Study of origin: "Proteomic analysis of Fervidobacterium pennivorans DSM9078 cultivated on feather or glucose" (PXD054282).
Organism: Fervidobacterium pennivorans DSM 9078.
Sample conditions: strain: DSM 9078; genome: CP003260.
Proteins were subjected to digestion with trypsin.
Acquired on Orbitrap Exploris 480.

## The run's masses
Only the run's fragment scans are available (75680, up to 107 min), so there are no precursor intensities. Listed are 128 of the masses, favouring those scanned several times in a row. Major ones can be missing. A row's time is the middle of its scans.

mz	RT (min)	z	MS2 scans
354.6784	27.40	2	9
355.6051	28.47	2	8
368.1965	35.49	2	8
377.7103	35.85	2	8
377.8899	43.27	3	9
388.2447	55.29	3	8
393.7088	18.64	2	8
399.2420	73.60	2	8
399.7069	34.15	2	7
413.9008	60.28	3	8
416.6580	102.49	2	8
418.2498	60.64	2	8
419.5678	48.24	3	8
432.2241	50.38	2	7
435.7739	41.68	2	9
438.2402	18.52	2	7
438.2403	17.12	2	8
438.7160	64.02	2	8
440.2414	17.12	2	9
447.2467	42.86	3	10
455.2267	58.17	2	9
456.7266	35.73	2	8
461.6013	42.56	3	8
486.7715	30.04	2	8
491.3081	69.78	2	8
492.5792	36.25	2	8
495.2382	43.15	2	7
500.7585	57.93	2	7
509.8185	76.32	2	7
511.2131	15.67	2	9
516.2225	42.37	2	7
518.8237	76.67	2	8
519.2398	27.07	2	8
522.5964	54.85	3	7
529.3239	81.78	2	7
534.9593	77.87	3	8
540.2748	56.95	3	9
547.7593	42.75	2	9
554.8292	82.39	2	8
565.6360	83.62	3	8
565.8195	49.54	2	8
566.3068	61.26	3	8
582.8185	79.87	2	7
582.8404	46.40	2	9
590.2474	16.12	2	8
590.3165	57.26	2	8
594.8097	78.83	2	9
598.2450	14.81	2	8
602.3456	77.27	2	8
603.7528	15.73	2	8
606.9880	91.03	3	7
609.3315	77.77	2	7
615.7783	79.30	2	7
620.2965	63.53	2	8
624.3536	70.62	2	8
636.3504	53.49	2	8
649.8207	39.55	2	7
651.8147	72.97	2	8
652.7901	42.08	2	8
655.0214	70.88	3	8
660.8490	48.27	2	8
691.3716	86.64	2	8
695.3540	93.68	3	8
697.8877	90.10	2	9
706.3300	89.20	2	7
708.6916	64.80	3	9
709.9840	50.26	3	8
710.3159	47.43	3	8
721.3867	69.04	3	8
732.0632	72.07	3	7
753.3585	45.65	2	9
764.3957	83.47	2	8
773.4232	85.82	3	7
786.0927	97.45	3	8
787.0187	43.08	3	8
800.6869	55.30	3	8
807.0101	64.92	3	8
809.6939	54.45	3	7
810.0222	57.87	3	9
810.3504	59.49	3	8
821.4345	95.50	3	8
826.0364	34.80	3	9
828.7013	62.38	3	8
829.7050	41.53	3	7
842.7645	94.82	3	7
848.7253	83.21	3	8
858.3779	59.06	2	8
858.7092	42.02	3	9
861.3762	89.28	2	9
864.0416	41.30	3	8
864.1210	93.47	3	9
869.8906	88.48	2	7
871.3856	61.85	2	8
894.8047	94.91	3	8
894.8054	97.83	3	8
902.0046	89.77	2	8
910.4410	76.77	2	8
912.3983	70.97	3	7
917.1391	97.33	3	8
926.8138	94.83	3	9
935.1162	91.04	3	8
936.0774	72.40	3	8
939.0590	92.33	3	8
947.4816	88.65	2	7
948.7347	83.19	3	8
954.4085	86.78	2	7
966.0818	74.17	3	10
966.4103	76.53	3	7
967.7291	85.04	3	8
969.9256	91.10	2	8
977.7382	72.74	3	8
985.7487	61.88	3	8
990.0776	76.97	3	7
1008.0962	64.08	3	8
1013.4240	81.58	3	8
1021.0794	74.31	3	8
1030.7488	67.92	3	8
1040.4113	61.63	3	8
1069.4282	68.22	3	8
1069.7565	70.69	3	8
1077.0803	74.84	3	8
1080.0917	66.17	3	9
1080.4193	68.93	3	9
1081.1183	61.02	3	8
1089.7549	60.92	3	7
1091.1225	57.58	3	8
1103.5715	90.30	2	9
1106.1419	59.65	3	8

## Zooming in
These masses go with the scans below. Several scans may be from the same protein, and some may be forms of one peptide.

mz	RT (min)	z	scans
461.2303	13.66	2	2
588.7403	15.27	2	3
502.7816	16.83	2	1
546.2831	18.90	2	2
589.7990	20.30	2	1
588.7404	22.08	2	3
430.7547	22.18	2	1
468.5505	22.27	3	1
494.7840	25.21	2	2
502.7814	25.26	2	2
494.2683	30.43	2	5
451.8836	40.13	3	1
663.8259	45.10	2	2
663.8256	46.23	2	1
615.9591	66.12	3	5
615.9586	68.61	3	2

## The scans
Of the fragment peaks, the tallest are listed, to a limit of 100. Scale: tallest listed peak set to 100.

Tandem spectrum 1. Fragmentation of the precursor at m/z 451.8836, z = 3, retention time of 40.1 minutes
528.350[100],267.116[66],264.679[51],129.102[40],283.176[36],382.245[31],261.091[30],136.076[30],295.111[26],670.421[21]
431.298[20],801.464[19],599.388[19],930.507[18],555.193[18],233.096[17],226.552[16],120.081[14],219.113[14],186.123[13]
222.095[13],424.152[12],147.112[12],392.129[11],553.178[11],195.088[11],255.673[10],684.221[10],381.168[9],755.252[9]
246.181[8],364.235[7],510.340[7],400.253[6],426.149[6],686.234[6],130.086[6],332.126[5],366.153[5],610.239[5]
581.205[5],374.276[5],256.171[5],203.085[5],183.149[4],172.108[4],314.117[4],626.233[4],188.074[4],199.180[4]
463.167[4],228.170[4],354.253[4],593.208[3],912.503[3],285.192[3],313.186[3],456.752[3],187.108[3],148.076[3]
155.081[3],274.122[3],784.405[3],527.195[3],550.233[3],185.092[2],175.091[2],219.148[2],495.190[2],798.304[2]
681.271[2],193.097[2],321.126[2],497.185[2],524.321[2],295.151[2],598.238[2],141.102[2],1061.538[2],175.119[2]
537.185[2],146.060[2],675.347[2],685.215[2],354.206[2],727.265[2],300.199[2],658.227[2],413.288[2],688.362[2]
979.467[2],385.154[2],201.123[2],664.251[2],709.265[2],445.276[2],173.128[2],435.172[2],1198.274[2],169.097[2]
Annotated peaks: y(1) +K 147.112, y(2) +V 246.181, y(3) +K 374.276, y(4) +G 431.298, y(5) +P 528.350, y(5)^2 264.679, y(6) +A 599.388, y(6)^2 300.199, y(7) +A 670.421, y(8) +M 801.464, y(9) +E[Dehydrated] 912.503, y(9)^2 456.752, b(2) +MY 295.111, b(4) +M[Oxidation]E[Dehydrated] 553.178, b(5) +M 684.221, b(6) +A 755.252, y(1)-18 129.102, y(1)-17 130.086, y(2)-18 228.170, y(4)-18 413.288, a(2) 267.116, a(6) 727.265, AP-28 internal 141.102, PG internal 155.081, AP internal 169.097, MA-28 internal 175.091, GK internal 186.123, MA internal 203.085, MAA internal 274.122, PGK internal 283.176, GKV internal 285.192, E[Dehydrated]MA internal 314.117, PGKV internal 382.245, E[Dehydrated]MAA internal 385.154, Y immonium 136.076
Interpretation: MYM[Oxidation]E[Dehydrated]MAAPGKVK, fairly confident, 85%
Source protein: ABC-type dipeptide transport system, periplasmic component (Ferpe_0761, H9UBI5)

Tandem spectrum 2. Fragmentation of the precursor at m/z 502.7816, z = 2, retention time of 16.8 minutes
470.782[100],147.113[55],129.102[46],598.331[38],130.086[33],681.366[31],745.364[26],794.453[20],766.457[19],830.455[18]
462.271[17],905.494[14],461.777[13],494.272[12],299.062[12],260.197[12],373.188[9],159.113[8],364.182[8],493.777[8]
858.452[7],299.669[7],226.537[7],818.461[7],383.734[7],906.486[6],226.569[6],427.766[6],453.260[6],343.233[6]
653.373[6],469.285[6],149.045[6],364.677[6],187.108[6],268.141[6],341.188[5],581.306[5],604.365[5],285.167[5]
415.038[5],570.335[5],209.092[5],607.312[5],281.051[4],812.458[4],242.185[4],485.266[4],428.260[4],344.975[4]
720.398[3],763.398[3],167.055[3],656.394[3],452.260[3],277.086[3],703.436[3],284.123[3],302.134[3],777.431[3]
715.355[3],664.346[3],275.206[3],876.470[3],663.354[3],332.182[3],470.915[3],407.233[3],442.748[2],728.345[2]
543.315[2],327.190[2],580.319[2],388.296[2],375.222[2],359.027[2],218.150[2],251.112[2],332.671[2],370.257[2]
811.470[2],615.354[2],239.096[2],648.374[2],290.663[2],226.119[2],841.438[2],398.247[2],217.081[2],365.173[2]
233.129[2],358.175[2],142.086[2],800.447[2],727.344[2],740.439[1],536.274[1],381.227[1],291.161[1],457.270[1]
Annotated peaks: y(1) +K 147.113, y(2) +I 260.197, y(3) +M[Oxidation] 407.233, y(4) +E 536.274, y(5) +A 607.312, y(6) +I 720.398, b(2) +QR 285.167, b(3) +I 398.247, b(4) +A 469.285, b(5) +E 598.331, b(5)^2 299.669, b(6) +M[Oxidation] 745.364, b(6)^2 373.188, b(7) +I 858.452, y(1)-18 129.102, y(1)-17 130.086, y(2)-18 242.185, y(3)-64 343.233, y(5)-64 543.315, y(6)-64 656.394, b(2)-17 268.141, b(3)-17 381.227, b(4)-17 452.260, b(5)-18 580.319, b(5)-17 581.306, b(5)-18^2 290.663, b(6)-64 681.366, b(6)-17 728.345, b(6)-18^2 364.182, b(6)-17^2 364.677, b(7)-64 794.453, a(3) 370.257, a(5) 570.335, a(7) 830.455, prec-64^2 470.782, prec-18^2 493.777, prec-17^2 494.272
Interpretation: QRIAEM[Oxidation]IK, confident, 99%
Source protein: ABC-type dipeptide transport system, periplasmic component (Ferpe_0761, H9UBI5)

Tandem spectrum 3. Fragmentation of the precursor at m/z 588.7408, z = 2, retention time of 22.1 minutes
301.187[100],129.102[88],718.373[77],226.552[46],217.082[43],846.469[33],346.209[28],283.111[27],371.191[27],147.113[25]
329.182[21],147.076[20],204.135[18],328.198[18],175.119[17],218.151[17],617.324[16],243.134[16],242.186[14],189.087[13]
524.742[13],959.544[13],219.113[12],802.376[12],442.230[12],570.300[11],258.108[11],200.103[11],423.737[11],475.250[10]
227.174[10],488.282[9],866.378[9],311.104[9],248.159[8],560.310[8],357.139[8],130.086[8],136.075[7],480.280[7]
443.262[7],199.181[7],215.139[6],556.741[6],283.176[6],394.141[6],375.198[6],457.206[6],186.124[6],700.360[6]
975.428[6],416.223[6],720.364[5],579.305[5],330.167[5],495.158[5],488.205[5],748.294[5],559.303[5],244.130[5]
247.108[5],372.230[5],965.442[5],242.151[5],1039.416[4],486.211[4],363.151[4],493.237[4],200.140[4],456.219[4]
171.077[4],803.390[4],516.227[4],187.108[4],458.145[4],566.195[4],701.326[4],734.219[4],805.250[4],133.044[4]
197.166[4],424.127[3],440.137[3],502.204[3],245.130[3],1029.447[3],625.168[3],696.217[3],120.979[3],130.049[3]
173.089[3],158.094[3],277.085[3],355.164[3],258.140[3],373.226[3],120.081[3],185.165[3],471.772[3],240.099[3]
Annotated peaks: y(1) +K 147.113, y(2) +G 204.135, y(3) +P 301.187, y(4) +A 372.230, y(5) +A 443.262, y(8) +M[Dioxidation]EM 866.378, y(9) +Y 1029.447, b(2) +M[Oxidation]Y 311.104, b(5) +M[Dioxidation]EM 734.219, b(6) +A 805.250, y(1)-18 129.102, y(1)-17 130.086, y(2)-18 186.124, y(2)-17 187.108, y(3)-18 283.176, b(2)-64 247.108, a(2) 283.111, prec-64^2 556.741, M[Dioxidation]EMA internal 495.158, Y immonium 136.075
Interpretation: M[Oxidation]YM[Dioxidation]EMAAPGK, tentative, 55%; alternatively M[Oxidation]YMEM[Dioxidation]AAPGK, doubtful, 30%
These differ only in where the modification sits.
Source protein: ABC-type dipeptide transport system, periplasmic component (Ferpe_0761, H9UBI5)

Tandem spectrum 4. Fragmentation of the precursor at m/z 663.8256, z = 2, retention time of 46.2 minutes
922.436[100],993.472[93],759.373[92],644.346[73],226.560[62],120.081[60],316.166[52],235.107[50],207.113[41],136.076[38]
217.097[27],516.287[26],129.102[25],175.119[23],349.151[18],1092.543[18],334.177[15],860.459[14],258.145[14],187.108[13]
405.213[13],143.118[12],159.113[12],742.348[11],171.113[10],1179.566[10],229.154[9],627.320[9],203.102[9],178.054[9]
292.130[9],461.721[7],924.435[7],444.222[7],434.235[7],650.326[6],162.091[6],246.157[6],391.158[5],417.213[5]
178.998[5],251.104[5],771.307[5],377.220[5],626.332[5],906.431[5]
Annotated peaks: y(1) +R 175.119, y(2) +A 246.157, y(5) +GNV 516.287, y(6) +Q 644.346, y(7) +N[Deamidated] 759.373, y(8) +Y 922.436, y(8)^2 461.721, y(9) +A 993.472, y(10) +V 1092.543, y(11) +S 1179.566, b(2) +FS 235.107, b(3) +V 334.177, b(4) +A 405.213, y(6)-17 627.320, y(7)-17 742.348, b(2)-18 217.097, b(3)-18 316.166, a(2) 207.113, a(4) 377.220, VA-28 internal 143.118, SV-28 internal 159.113, VA internal 171.113, SV internal 187.108, SVA internal 258.145, F immonium 120.081, Y immonium 136.076
Interpretation: FSVAYN[Deamidated]QGNVAR, confident, 99%
Source protein: ABC-type dipeptide transport system, periplasmic component (Ferpe_0761, H9UBI5)

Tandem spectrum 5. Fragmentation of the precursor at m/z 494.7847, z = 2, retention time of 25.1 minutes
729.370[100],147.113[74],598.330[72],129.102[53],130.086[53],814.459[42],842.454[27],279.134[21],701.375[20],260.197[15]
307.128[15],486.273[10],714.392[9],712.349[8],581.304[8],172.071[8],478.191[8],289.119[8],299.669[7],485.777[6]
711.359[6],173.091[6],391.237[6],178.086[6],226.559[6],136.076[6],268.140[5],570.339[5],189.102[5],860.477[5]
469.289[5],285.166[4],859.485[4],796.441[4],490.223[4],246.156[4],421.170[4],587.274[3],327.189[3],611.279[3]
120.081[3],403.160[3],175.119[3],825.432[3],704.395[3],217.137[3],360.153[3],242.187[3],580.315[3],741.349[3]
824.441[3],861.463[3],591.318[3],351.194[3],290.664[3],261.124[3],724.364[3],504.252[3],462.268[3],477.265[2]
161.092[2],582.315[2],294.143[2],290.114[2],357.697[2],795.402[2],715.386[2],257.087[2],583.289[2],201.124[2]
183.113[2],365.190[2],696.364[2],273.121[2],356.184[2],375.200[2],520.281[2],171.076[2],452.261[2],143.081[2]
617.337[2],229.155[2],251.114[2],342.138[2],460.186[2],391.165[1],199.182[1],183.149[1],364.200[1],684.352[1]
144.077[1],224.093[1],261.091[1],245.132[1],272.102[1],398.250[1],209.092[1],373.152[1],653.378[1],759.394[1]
Compared with scan 2, this peptide measures about 15.99 Da lighter. Shared peaks include that scan's b(2), b(3), b(4), b(5), b(5)^2, y(1) and y(2). Shifted by that mass, divided by the ion's charge: scan 2's b(6) to 729.370, b(6)^2 to 365.190, b(7) to 842.454, y(3) to 391.237, y(4) to 520.281.
Annotated peaks: y(1) +K 147.113, y(2) +I 260.197, y(3) +M 391.237, y(4) +E 520.281, y(5) +A 591.318, y(6) +I 704.395, b(2) +QR 285.166, b(3) +I 398.250, b(4) +A 469.289, b(5) +E 598.330, b(5)^2 299.669, b(6) +M 729.370, b(6)^2 365.190, b(7) +I 842.454, y(1)-18 129.102, y(1)-17 130.086, y(2)-18 242.187, b(2)-17 268.140, b(4)-17 452.261, b(5)-18 580.315, b(5)-17 581.304, b(5)-18^2 290.664, b(6)-18 711.359, b(6)-17 712.349, b(6)-18^2 356.184, b(7)-18 824.441, b(7)-17 825.432, a(5) 570.339, a(6) 701.375, a(7) 814.459, prec-18^2 485.777, prec-17^2 486.273, MI-28 internal 217.137, MI internal 245.132, EM internal 261.091
Interpretation: QRIAEMIK, confident, 99%
Source protein: ABC-type dipeptide transport system, periplasmic component (Ferpe_0761, H9UBI5)

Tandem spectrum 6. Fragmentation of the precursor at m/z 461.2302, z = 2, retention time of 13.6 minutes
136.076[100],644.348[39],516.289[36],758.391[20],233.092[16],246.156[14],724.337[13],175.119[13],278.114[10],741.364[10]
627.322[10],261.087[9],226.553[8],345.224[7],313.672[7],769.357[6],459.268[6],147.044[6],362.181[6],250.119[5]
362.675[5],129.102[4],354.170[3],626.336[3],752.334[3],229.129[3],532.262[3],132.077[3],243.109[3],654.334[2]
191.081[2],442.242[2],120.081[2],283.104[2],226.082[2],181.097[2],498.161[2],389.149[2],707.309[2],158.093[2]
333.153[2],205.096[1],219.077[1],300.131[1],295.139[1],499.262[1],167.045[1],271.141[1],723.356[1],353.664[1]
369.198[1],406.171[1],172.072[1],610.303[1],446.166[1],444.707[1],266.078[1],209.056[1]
Compared with scan 4, the neutral mass is about 405.19 Da lighter. Recurring here: scan 4's y(1), y(2), y(5) and y(6).
Annotated peaks: y(1) +R 175.119, y(2) +A 246.156, y(3) +V 345.224, y(4) +N 459.268, y(5) +G 516.289, y(6) +Q 644.348, y(7) +N 758.391, b(2) +YN 278.114, b(3) +Q 406.171, y(1)-17 158.093, y(2)-17 229.129, y(4)-17 442.242, y(5)-17 499.262, y(6)-17 627.322, y(7)-17 741.364, b(2)-17 261.087, b(3)-17 389.149, b(4)-17 446.166, a(2) 250.119, GN internal 172.072, NQ internal 243.109, GNV internal 271.141, NQG internal 300.131, Y immonium 136.076
Interpretation: YNQGNVAR, confident, 99%
Source protein: ABC-type dipeptide transport system, periplasmic component (Ferpe_0761, H9UBI5)

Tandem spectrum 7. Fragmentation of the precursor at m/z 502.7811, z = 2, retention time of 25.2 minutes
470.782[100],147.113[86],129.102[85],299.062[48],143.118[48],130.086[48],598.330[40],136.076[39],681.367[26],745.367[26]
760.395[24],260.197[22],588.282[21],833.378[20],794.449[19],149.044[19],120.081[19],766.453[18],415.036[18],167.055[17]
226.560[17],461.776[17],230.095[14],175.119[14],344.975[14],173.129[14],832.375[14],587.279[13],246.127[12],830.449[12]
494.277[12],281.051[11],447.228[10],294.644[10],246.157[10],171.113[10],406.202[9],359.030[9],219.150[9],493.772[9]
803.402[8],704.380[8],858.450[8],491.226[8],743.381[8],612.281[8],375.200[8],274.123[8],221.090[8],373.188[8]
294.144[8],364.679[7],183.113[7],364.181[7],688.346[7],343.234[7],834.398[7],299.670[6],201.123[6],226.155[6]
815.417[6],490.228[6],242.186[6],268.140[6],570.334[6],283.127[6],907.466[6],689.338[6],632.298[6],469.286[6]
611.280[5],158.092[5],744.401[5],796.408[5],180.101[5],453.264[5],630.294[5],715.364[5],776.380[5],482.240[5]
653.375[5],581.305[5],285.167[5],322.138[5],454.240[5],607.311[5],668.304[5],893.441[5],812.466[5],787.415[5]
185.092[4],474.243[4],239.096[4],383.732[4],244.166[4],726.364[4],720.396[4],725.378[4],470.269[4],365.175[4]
The same precursor as scan 2, but 8 min later. The peaks in common include scan 2's b(5)^2, b(6), b(6)^2, b(7), y(1), y(2), y(5) and y(6).
Annotated peaks: y(1) +K 147.113, y(2) +I 260.197, y(5) +AEM[Oxidation] 607.311, y(6) +I 720.396, b(2) +QR 285.167, b(4) +IA 469.286, b(5) +E 598.330, b(5)^2 299.670, b(6) +M[Oxidation] 745.367, b(6)^2 373.188, b(7) +I 858.450, y(1)-18 129.102, y(1)-17 130.086, y(2)-18 242.186, y(3)-64 343.234, b(2)-17 268.140, b(5)-17 581.305, b(6)-64 681.367, b(6)-18^2 364.181, b(7)-64 794.449, a(5) 570.334, a(7) 830.449, prec-64^2 470.782, prec-18^2 493.772, RIAE internal 470.269
Interpretation: QRIAEM[Oxidation]IK, confident, 99%
Source protein: ABC-type dipeptide transport system, periplasmic component (Ferpe_0761, H9UBI5)

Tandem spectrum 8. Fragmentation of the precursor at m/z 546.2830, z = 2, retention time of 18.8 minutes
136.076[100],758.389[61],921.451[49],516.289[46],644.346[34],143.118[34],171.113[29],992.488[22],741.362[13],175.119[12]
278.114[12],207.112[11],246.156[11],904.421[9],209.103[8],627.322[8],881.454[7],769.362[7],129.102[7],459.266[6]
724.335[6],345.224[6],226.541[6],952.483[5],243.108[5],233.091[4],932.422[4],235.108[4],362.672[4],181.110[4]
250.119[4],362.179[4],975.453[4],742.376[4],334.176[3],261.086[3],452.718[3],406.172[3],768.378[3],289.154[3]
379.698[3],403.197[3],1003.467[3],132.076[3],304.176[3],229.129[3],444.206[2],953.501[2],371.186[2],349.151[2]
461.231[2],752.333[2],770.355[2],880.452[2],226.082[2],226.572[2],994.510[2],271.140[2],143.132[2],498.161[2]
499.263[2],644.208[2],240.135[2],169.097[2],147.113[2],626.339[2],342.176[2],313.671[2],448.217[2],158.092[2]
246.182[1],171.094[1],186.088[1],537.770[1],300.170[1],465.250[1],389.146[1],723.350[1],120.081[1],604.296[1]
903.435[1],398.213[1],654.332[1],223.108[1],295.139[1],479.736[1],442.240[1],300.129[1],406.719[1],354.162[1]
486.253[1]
Against scan 6, this peptide measures about 170.11 Da heavier. The peaks in common include scan 6's y(1), y(2), y(3), y(4), y(5), y(6) and y(7). Moved by the same mass: scan 6's b(2) to 448.217 (b(4) here).
Annotated peaks: y(1) +R 175.119, y(2) +A 246.156, y(3) +V 345.224, y(4) +N 459.266, y(5) +G 516.289, y(6) +Q 644.346, y(7) +N 758.389, y(7)^2 379.698, y(8) +Y 921.451, y(8)^2 461.231, y(9) +A 992.488, b(2) +VA 171.113, b(3) +Y 334.176, b(4) +N 448.217, y(1)-17 158.092, y(2)-17 229.129, y(4)-17 442.240, y(5)-17 499.263, y(6)-17 627.322, y(7)-17 741.362, y(7)-17^2 371.186, y(8)-17 904.421, y(8)-17^2 452.718, a(2) 143.118, prec-17^2 537.770, QG internal 186.088, AY-28 internal 207.112, AY internal 235.108, NQ internal 243.108, YN-28 internal 250.119, GNV internal 271.140, YN internal 278.114, NQG internal 300.129, GNVA internal 342.176, AYN internal 349.151, YNQ internal 406.172, Y immonium 136.076
Interpretation: VAYNQGNVAR, confident, 99%
Source protein: ABC-type dipeptide transport system, periplasmic component (Ferpe_0761, H9UBI5)

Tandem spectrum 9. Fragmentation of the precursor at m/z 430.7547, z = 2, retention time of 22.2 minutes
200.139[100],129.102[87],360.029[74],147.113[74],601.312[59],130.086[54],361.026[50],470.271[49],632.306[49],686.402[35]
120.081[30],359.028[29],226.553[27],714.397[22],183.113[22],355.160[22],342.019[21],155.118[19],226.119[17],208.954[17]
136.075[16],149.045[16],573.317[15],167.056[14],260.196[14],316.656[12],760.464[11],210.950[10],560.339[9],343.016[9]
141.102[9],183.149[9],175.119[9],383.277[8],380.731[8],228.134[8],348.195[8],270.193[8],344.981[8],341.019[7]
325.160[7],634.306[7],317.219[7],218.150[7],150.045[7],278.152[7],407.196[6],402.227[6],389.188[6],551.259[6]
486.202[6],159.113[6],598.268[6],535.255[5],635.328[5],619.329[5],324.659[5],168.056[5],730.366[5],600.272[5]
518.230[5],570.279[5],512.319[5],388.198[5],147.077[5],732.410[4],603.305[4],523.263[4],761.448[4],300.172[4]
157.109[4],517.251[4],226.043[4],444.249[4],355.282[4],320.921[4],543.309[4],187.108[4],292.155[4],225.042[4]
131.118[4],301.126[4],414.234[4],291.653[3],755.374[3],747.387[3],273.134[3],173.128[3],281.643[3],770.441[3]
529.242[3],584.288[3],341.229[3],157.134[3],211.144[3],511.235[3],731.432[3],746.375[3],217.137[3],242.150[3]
Compared with scan 5, the neutral mass is about 128.06 Da lighter. The peaks in common include that scan's y(1) and y(2). Moved by the same mass: that scan's b(3) to 270.193 (b(2) here), b(4) to 341.229 (b(3) here), b(5) to 470.271 (b(4) here), b(6) to 601.312 (b(5) here), b(7) to 714.397 (b(6) here).
Annotated peaks: y(1) +K 147.113, y(2) +I 260.196, b(2) +RI 270.193, b(3) +A 341.229, b(4) +E 470.271, b(5) +M 601.312, b(6) +I 714.397, y(1)-18 129.102, y(1)-17 130.086, b(5)-17 584.288, b(5)-18^2 292.155, a(5) 573.317, a(6) 686.402
Interpretation: RIAEMIK, fairly confident, 95%
Source protein: ABC-type dipeptide transport system, periplasmic component (Ferpe_0761, H9UBI5)

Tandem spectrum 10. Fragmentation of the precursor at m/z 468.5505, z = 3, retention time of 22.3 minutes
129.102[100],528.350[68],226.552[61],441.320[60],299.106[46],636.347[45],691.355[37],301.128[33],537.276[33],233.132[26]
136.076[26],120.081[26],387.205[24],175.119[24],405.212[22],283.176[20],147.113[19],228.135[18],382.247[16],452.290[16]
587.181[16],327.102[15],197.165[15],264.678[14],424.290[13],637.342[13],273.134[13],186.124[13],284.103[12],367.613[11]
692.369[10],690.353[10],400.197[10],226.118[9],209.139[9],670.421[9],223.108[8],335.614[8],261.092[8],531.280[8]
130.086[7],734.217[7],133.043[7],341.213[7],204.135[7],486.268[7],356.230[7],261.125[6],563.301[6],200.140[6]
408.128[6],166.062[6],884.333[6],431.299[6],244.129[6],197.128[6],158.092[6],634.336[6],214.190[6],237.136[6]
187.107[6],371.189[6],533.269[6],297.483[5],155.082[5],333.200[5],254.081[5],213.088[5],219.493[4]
Relative to scan 1, the neutral mass is about 50.00 Da heavier. The peaks in common include scan 1's y(1), y(4), y(5), y(5)^2 and y(7). Moved by the same mass: that scan's b(5) to 734.217.
Annotated peaks: y(1) +K 147.113, y(4) +GKV 431.299, y(5) +P 528.350, y(5)^2 264.678, y(7) +AA 670.421, b(2) +M[Dioxidation]Y 327.102, b(4) +ME 587.181, b(5) +M[Oxidation] 734.217, y(1)-18 129.102, y(1)-17 130.086, a(2) 299.106, APG internal 226.118, PGK internal 283.176, PGKV internal 382.247, MEM[Oxidation] internal 408.128, Y immonium 136.076
Interpretation: M[Dioxidation]YMEM[Oxidation]AAPGKVK, leaning, 80%
Source protein: ABC-type dipeptide transport system, periplasmic component (Ferpe_0761, H9UBI5), if the peptide is right

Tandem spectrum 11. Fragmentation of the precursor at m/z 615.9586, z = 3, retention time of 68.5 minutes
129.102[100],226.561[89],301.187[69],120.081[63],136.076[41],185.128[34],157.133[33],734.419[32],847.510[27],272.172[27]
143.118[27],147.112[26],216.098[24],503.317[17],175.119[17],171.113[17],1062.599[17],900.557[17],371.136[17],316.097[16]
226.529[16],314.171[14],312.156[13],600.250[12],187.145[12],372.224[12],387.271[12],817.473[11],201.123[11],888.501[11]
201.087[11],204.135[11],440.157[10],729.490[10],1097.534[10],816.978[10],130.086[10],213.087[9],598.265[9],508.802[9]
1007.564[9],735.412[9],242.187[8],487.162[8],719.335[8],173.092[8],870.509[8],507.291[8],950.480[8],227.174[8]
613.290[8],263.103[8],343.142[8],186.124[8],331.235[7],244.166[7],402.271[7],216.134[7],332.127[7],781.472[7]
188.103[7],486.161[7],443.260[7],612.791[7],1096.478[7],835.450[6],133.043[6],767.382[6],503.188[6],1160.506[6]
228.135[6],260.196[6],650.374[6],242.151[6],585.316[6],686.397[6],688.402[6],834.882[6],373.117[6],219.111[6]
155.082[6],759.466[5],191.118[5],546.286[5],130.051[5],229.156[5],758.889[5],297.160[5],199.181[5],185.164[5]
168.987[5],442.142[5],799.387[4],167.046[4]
Annotated peaks: y(1) +K 147.112, y(2) +G 204.135, y(3) +P 301.187, y(4) +A 372.224, y(5) +A 443.260, y(7) +EM[Oxidation] 719.335, b(2) +IA 185.128, b(3) +E 314.171, b(6) +MIK 686.397, y(1)-18 129.102, y(1)-17 130.086, y(2)-18 186.124, y(10)-64 1096.478, a(2) 157.133, AEM internal 332.127, Y immonium 136.076
Interpretation: IAEMIKMYM[Oxidation]EM[Oxidation]AAPGK, tentative, 55%; alternatively IAEMIKM[Oxidation]YMEM[Oxidation]AAPGK, doubtful, 25%; alternatively IAEM[Oxidation]IKMYMEM[Oxidation]AAPGK, doubtful, 10%
These differ only in where the modification sits.
Source protein: ABC-type dipeptide transport system, periplasmic component (Ferpe_0761, H9UBI5)

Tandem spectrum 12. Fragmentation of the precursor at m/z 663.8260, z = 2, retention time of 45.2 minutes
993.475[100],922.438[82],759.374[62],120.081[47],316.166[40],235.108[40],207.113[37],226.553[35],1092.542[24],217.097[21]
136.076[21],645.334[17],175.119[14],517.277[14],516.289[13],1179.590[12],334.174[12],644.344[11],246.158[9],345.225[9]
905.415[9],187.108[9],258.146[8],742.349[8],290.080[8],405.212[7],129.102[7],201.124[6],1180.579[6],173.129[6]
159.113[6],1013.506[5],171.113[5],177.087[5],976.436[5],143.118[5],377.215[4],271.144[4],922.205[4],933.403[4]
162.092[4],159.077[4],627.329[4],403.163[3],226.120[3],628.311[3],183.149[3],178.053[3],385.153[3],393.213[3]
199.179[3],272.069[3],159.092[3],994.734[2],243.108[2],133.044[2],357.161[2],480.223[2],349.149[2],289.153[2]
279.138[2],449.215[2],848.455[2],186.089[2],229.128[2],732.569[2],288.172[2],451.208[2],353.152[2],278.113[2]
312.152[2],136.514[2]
The same precursor as scan 4. A modification may sit on another residue here, which would move the fragments between the two sites. Shared peaks include that scan's b(4), y(1), y(2), y(5), y(7), y(8), y(9) and y(10).
Annotated peaks: y(1) +R 175.119, y(2) +A 246.158, y(3) +V 345.225, y(5) +GN 516.289, y(6) +Q[Deamidated] 645.334, y(7) +N 759.374, y(8) +Y 922.438, y(9) +A 993.475, y(10) +V 1092.542, b(2) +FS 235.108, b(3) +V 334.174, b(4) +A 405.212, y(2)-17 229.128, y(6)-17 628.311, y(7)-17 742.349, y(8)-17 905.415, b(2)-18 217.097, b(3)-18 316.166, a(2) 207.113, a(4) 377.215, VA-28 internal 143.118, SV-28 internal 159.113, VA internal 171.113, SV internal 187.108, SVA internal 258.146, YN internal 278.113, AYN internal 349.149, F immonium 120.081, Y immonium 136.076
Interpretation: FSVAYNQ[Deamidated]GNVAR, tentative, 50%; alternatively FSVAYNQGN[Deamidated]VAR, tentative, 45%
These differ only in where the modification sits.
Source protein: ABC-type dipeptide transport system, periplasmic component (Ferpe_0761, H9UBI5)

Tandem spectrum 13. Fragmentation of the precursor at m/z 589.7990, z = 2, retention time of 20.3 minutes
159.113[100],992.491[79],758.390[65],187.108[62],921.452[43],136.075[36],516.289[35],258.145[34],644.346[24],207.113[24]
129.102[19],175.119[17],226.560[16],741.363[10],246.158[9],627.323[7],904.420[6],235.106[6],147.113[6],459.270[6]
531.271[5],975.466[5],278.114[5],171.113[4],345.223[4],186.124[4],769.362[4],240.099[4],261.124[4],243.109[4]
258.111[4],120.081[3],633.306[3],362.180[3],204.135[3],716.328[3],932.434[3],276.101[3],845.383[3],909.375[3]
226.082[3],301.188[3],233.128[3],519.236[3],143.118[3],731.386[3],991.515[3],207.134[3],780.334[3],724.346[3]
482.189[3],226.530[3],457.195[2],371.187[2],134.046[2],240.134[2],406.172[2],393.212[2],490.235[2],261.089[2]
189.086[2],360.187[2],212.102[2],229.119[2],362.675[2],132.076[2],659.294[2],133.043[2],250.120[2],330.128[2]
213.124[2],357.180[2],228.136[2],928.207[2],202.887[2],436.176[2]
Relative to scan 8, the neutral mass is about 87.03 Da heavier. Recurring here: that scan's y(2), y(3), y(4), y(5), y(6), y(7), y(8) and y(9). Moved by the same mass: that scan's b(2) to 258.145 (b(3) here).
Annotated peaks: y(1) +R 175.119, y(2) +A 246.158, y(3) +V 345.223, y(4) +N 459.270, y(5) +G 516.289, y(6) +Q 644.346, y(7) +N 758.390, y(8) +Y 921.452, y(9) +A 992.491, b(2) +SV 187.108, b(3) +A 258.145, y(6)-17 627.323, y(7)-17 741.363, y(7)-17^2 371.187, y(8)-17 904.420, y(9)-17 975.466, b(3)-18 240.134, a(2) 159.113, VA-28 internal 143.118, VA internal 171.113, AY-28 internal 207.113, AY internal 235.106, NQ internal 243.109, YN-28 internal 250.120, YN internal 278.114, YNQ internal 406.172, Y immonium 136.075
Interpretation: SVAYNQGNVAR, confident, 99%
Source protein: ABC-type dipeptide transport system, periplasmic component (Ferpe_0761, H9UBI5)

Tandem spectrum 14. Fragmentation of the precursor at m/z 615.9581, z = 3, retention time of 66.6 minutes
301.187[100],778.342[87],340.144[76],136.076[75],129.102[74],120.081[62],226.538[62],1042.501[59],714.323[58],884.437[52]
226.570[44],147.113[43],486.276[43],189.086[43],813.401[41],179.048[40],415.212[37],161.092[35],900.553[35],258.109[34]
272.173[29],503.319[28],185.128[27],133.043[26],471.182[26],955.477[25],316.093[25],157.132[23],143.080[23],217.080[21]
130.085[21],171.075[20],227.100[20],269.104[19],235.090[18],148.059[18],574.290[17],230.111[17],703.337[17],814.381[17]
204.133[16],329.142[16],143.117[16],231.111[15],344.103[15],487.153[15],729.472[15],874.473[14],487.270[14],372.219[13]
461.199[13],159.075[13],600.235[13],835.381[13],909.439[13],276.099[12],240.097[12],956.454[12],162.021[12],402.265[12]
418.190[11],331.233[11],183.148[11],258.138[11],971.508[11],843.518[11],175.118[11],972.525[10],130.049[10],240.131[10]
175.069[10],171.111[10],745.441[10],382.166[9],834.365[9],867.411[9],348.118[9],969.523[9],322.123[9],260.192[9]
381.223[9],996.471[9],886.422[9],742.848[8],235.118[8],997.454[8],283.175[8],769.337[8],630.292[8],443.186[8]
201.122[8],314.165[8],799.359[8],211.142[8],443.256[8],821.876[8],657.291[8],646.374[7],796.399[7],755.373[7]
Annotated peaks: y(1) +K 147.113, y(2) +G 204.133, y(3) +P 301.187, y(4) +A 372.219, y(5) +A 443.256, y(7) +EM 703.337, y(8) +M 834.365, y(9) +Y 997.454, b(2) +IA 185.128, b(3) +E 314.165, b(4) +M[Oxidation] 461.199, b(5) +I 574.290, b(14)^2 821.876, y(1)-18 129.102, y(1)-17 130.085, y(3)-18 283.175, b(4)-18 443.186, a(2) 157.132, Y immonium 136.076
Interpretation: IAEM[Oxidation]IKM[Oxidation]YMEMAAPGK, tentative, 50%; alternatively IAEM[Oxidation]IKMYM[Oxidation]EMAAPGK, tentative, 40%; alternatively IAEMIKM[Oxidation]YM[Oxidation]EMAAPGK, doubtful, 5%
These differ only in where the modification sits.
Source protein: ABC-type dipeptide transport system, periplasmic component (Ferpe_0761, H9UBI5)

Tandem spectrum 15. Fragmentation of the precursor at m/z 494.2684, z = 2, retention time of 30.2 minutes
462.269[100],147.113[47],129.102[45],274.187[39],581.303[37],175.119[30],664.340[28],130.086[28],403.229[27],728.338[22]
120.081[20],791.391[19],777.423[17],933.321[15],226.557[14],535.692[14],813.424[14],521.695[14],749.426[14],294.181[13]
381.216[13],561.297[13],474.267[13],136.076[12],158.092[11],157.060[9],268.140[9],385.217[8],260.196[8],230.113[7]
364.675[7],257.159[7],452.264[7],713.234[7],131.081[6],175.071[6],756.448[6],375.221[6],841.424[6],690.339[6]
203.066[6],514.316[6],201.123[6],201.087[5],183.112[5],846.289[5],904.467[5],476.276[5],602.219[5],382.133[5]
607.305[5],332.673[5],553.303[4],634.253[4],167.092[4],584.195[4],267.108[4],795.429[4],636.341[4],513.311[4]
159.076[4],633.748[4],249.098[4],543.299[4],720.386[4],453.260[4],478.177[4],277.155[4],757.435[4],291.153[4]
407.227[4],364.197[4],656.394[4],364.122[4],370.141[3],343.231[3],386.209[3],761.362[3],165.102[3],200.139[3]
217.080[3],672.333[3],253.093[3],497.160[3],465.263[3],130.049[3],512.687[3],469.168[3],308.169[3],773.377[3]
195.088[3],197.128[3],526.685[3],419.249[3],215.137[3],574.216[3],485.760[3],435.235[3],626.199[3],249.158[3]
Against scan 7, the neutral mass is about 17.03 Da lighter. The peaks in common include that scan's y(1), y(2), y(5) and y(6). Shifted by that mass, divided by the ion's charge: that scan's b(2) to 268.140, b(4) to 452.264, b(5) to 581.303, b(5)^2 to 291.153, b(6) to 728.338.
Annotated peaks: y(1) +K 147.113, y(2) +I 260.196, y(3) +M[Oxidation] 407.227, y(5) +AE 607.305, y(6) +I 720.386, b(2) +[Gln->pyro-Glu]-QR 268.140, b(4) +IA 452.264, b(5) +E 581.303, b(5)^2 291.153, b(6) +M[Oxidation] 728.338, b(6)^2 364.675, b(7) +I 841.424, y(1)-18 129.102, y(1)-17 130.086, y(3)-64 343.231, y(6)-64 656.394, b(3)-17 364.197, b(4)-17 435.235, b(6)-64 664.340, b(7)-64 777.423, a(7) 813.424, prec-64^2 462.269, prec-17^2 485.760
Interpretation: [Gln->pyro-Glu]-QRIAEM[Oxidation]IK, confident, 99%
Source protein: ABC-type dipeptide transport system, periplasmic component (Ferpe_0761, H9UBI5)

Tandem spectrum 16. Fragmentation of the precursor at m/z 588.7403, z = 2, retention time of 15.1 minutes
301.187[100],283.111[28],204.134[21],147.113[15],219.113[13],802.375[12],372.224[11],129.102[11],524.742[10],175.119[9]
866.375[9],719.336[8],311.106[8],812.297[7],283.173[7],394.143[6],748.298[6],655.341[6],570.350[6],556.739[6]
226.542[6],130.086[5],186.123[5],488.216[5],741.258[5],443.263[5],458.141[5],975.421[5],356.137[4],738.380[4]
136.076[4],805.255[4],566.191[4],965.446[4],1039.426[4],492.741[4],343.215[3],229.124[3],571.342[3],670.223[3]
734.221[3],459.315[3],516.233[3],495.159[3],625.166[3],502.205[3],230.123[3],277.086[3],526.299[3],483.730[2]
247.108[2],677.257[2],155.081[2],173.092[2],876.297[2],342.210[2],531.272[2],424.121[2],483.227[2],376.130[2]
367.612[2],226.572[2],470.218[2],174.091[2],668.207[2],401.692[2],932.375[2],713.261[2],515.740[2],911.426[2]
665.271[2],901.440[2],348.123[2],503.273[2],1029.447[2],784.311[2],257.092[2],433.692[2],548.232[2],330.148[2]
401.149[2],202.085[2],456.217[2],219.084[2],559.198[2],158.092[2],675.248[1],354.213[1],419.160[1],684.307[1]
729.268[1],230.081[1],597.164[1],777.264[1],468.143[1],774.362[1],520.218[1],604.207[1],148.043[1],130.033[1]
Annotated peaks: y(1) +K 147.113, y(2) +G 204.134, y(3) +P 301.187, y(4) +A 372.224, y(5) +A 443.263, y(8) +M[Dioxidation]EM 866.375, y(8)^2 433.692, y(9) +Y 1029.447, b(2) +M[Oxidation]Y 311.106, b(5) +M[Dioxidation]EM 734.221, b(6) +A 805.255, b(7) +A 876.297, y(1)-18 129.102, y(1)-17 130.086, y(2)-18 186.123, y(4)-18 354.213, b(2)-64 247.108, b(5)-64 670.223, b(6)-64 741.258, b(7)-64 812.297, a(2) 283.111, a(6) 777.264, prec-64^2 556.739, PG internal 155.081, M[Dioxidation]EM internal 424.121, M[Dioxidation]EMA internal 495.159, Y immonium 136.076
Interpretation: M[Oxidation]YM[Dioxidation]EMAAPGK, tentative, 60%; alternatively M[Oxidation]YMEM[Dioxidation]AAPGK, doubtful, 30%
These differ only in where the modification sits.
Source protein: ABC-type dipeptide transport system, periplasmic component (Ferpe_0761, H9UBI5)

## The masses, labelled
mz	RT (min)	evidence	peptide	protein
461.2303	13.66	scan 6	YNQGNVAR	ABC-type dipeptide transport system, periplasmic component (H9UBI5)
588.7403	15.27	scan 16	M[Oxidation]YM[Dioxidation]EMAAPGK (site uncertain)	ABC-type dipeptide transport system, periplasmic component (H9UBI5)
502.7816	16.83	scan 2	QRIAEM[Oxidation]IK	ABC-type dipeptide transport system, periplasmic component (H9UBI5)
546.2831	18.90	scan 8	VAYNQGNVAR	ABC-type dipeptide transport system, periplasmic component (H9UBI5)
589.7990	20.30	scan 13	SVAYNQGNVAR	ABC-type dipeptide transport system, periplasmic component (H9UBI5)
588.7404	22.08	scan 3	M[Oxidation]YM[Dioxidation]EMAAPGK (site uncertain)	ABC-type dipeptide transport system, periplasmic component (H9UBI5)
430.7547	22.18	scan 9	RIAEMIK	ABC-type dipeptide transport system, periplasmic component (H9UBI5)
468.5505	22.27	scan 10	M[Dioxidation]YMEM[Oxidation]AAPGKVK (uncertain)	ABC-type dipeptide transport system, periplasmic component (H9UBI5), if the peptide is right
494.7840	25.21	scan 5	QRIAEMIK	ABC-type dipeptide transport system, periplasmic component (H9UBI5)
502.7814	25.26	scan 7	QRIAEM[Oxidation]IK	ABC-type dipeptide transport system, periplasmic component (H9UBI5)
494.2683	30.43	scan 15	[Gln->pyro-Glu]-QRIAEM[Oxidation]IK	ABC-type dipeptide transport system, periplasmic component (H9UBI5)
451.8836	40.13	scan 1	MYM[Oxidation]E[Dehydrated]MAAPGKVK	ABC-type dipeptide transport system, periplasmic component (H9UBI5)
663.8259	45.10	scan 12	FSVAYNQ[Deamidated]GNVAR (site uncertain)	ABC-type dipeptide transport system, periplasmic component (H9UBI5)
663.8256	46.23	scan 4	FSVAYN[Deamidated]QGNVAR	ABC-type dipeptide transport system, periplasmic component (H9UBI5)
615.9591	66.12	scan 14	IAEM[Oxidation]IKM[Oxidation]YMEMAAPGK (site uncertain)	ABC-type dipeptide transport system, periplasmic component (H9UBI5)
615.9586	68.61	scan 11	IAEMIKMYM[Oxidation]EM[Oxidation]AAPGK (site uncertain)	ABC-type dipeptide transport system, periplasmic component (H9UBI5)

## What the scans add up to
- Scans 1, 2, 3, 4, 5, 6, 7, 8, 9, 11, 12, 13, 14, 15 and 16: 9 peptides of ABC-type dipeptide transport system, periplasmic component (Ferpe_0761, H9UBI5). These scans cover residues 442-473 of its 615 residues. Scan 10 may belong here too.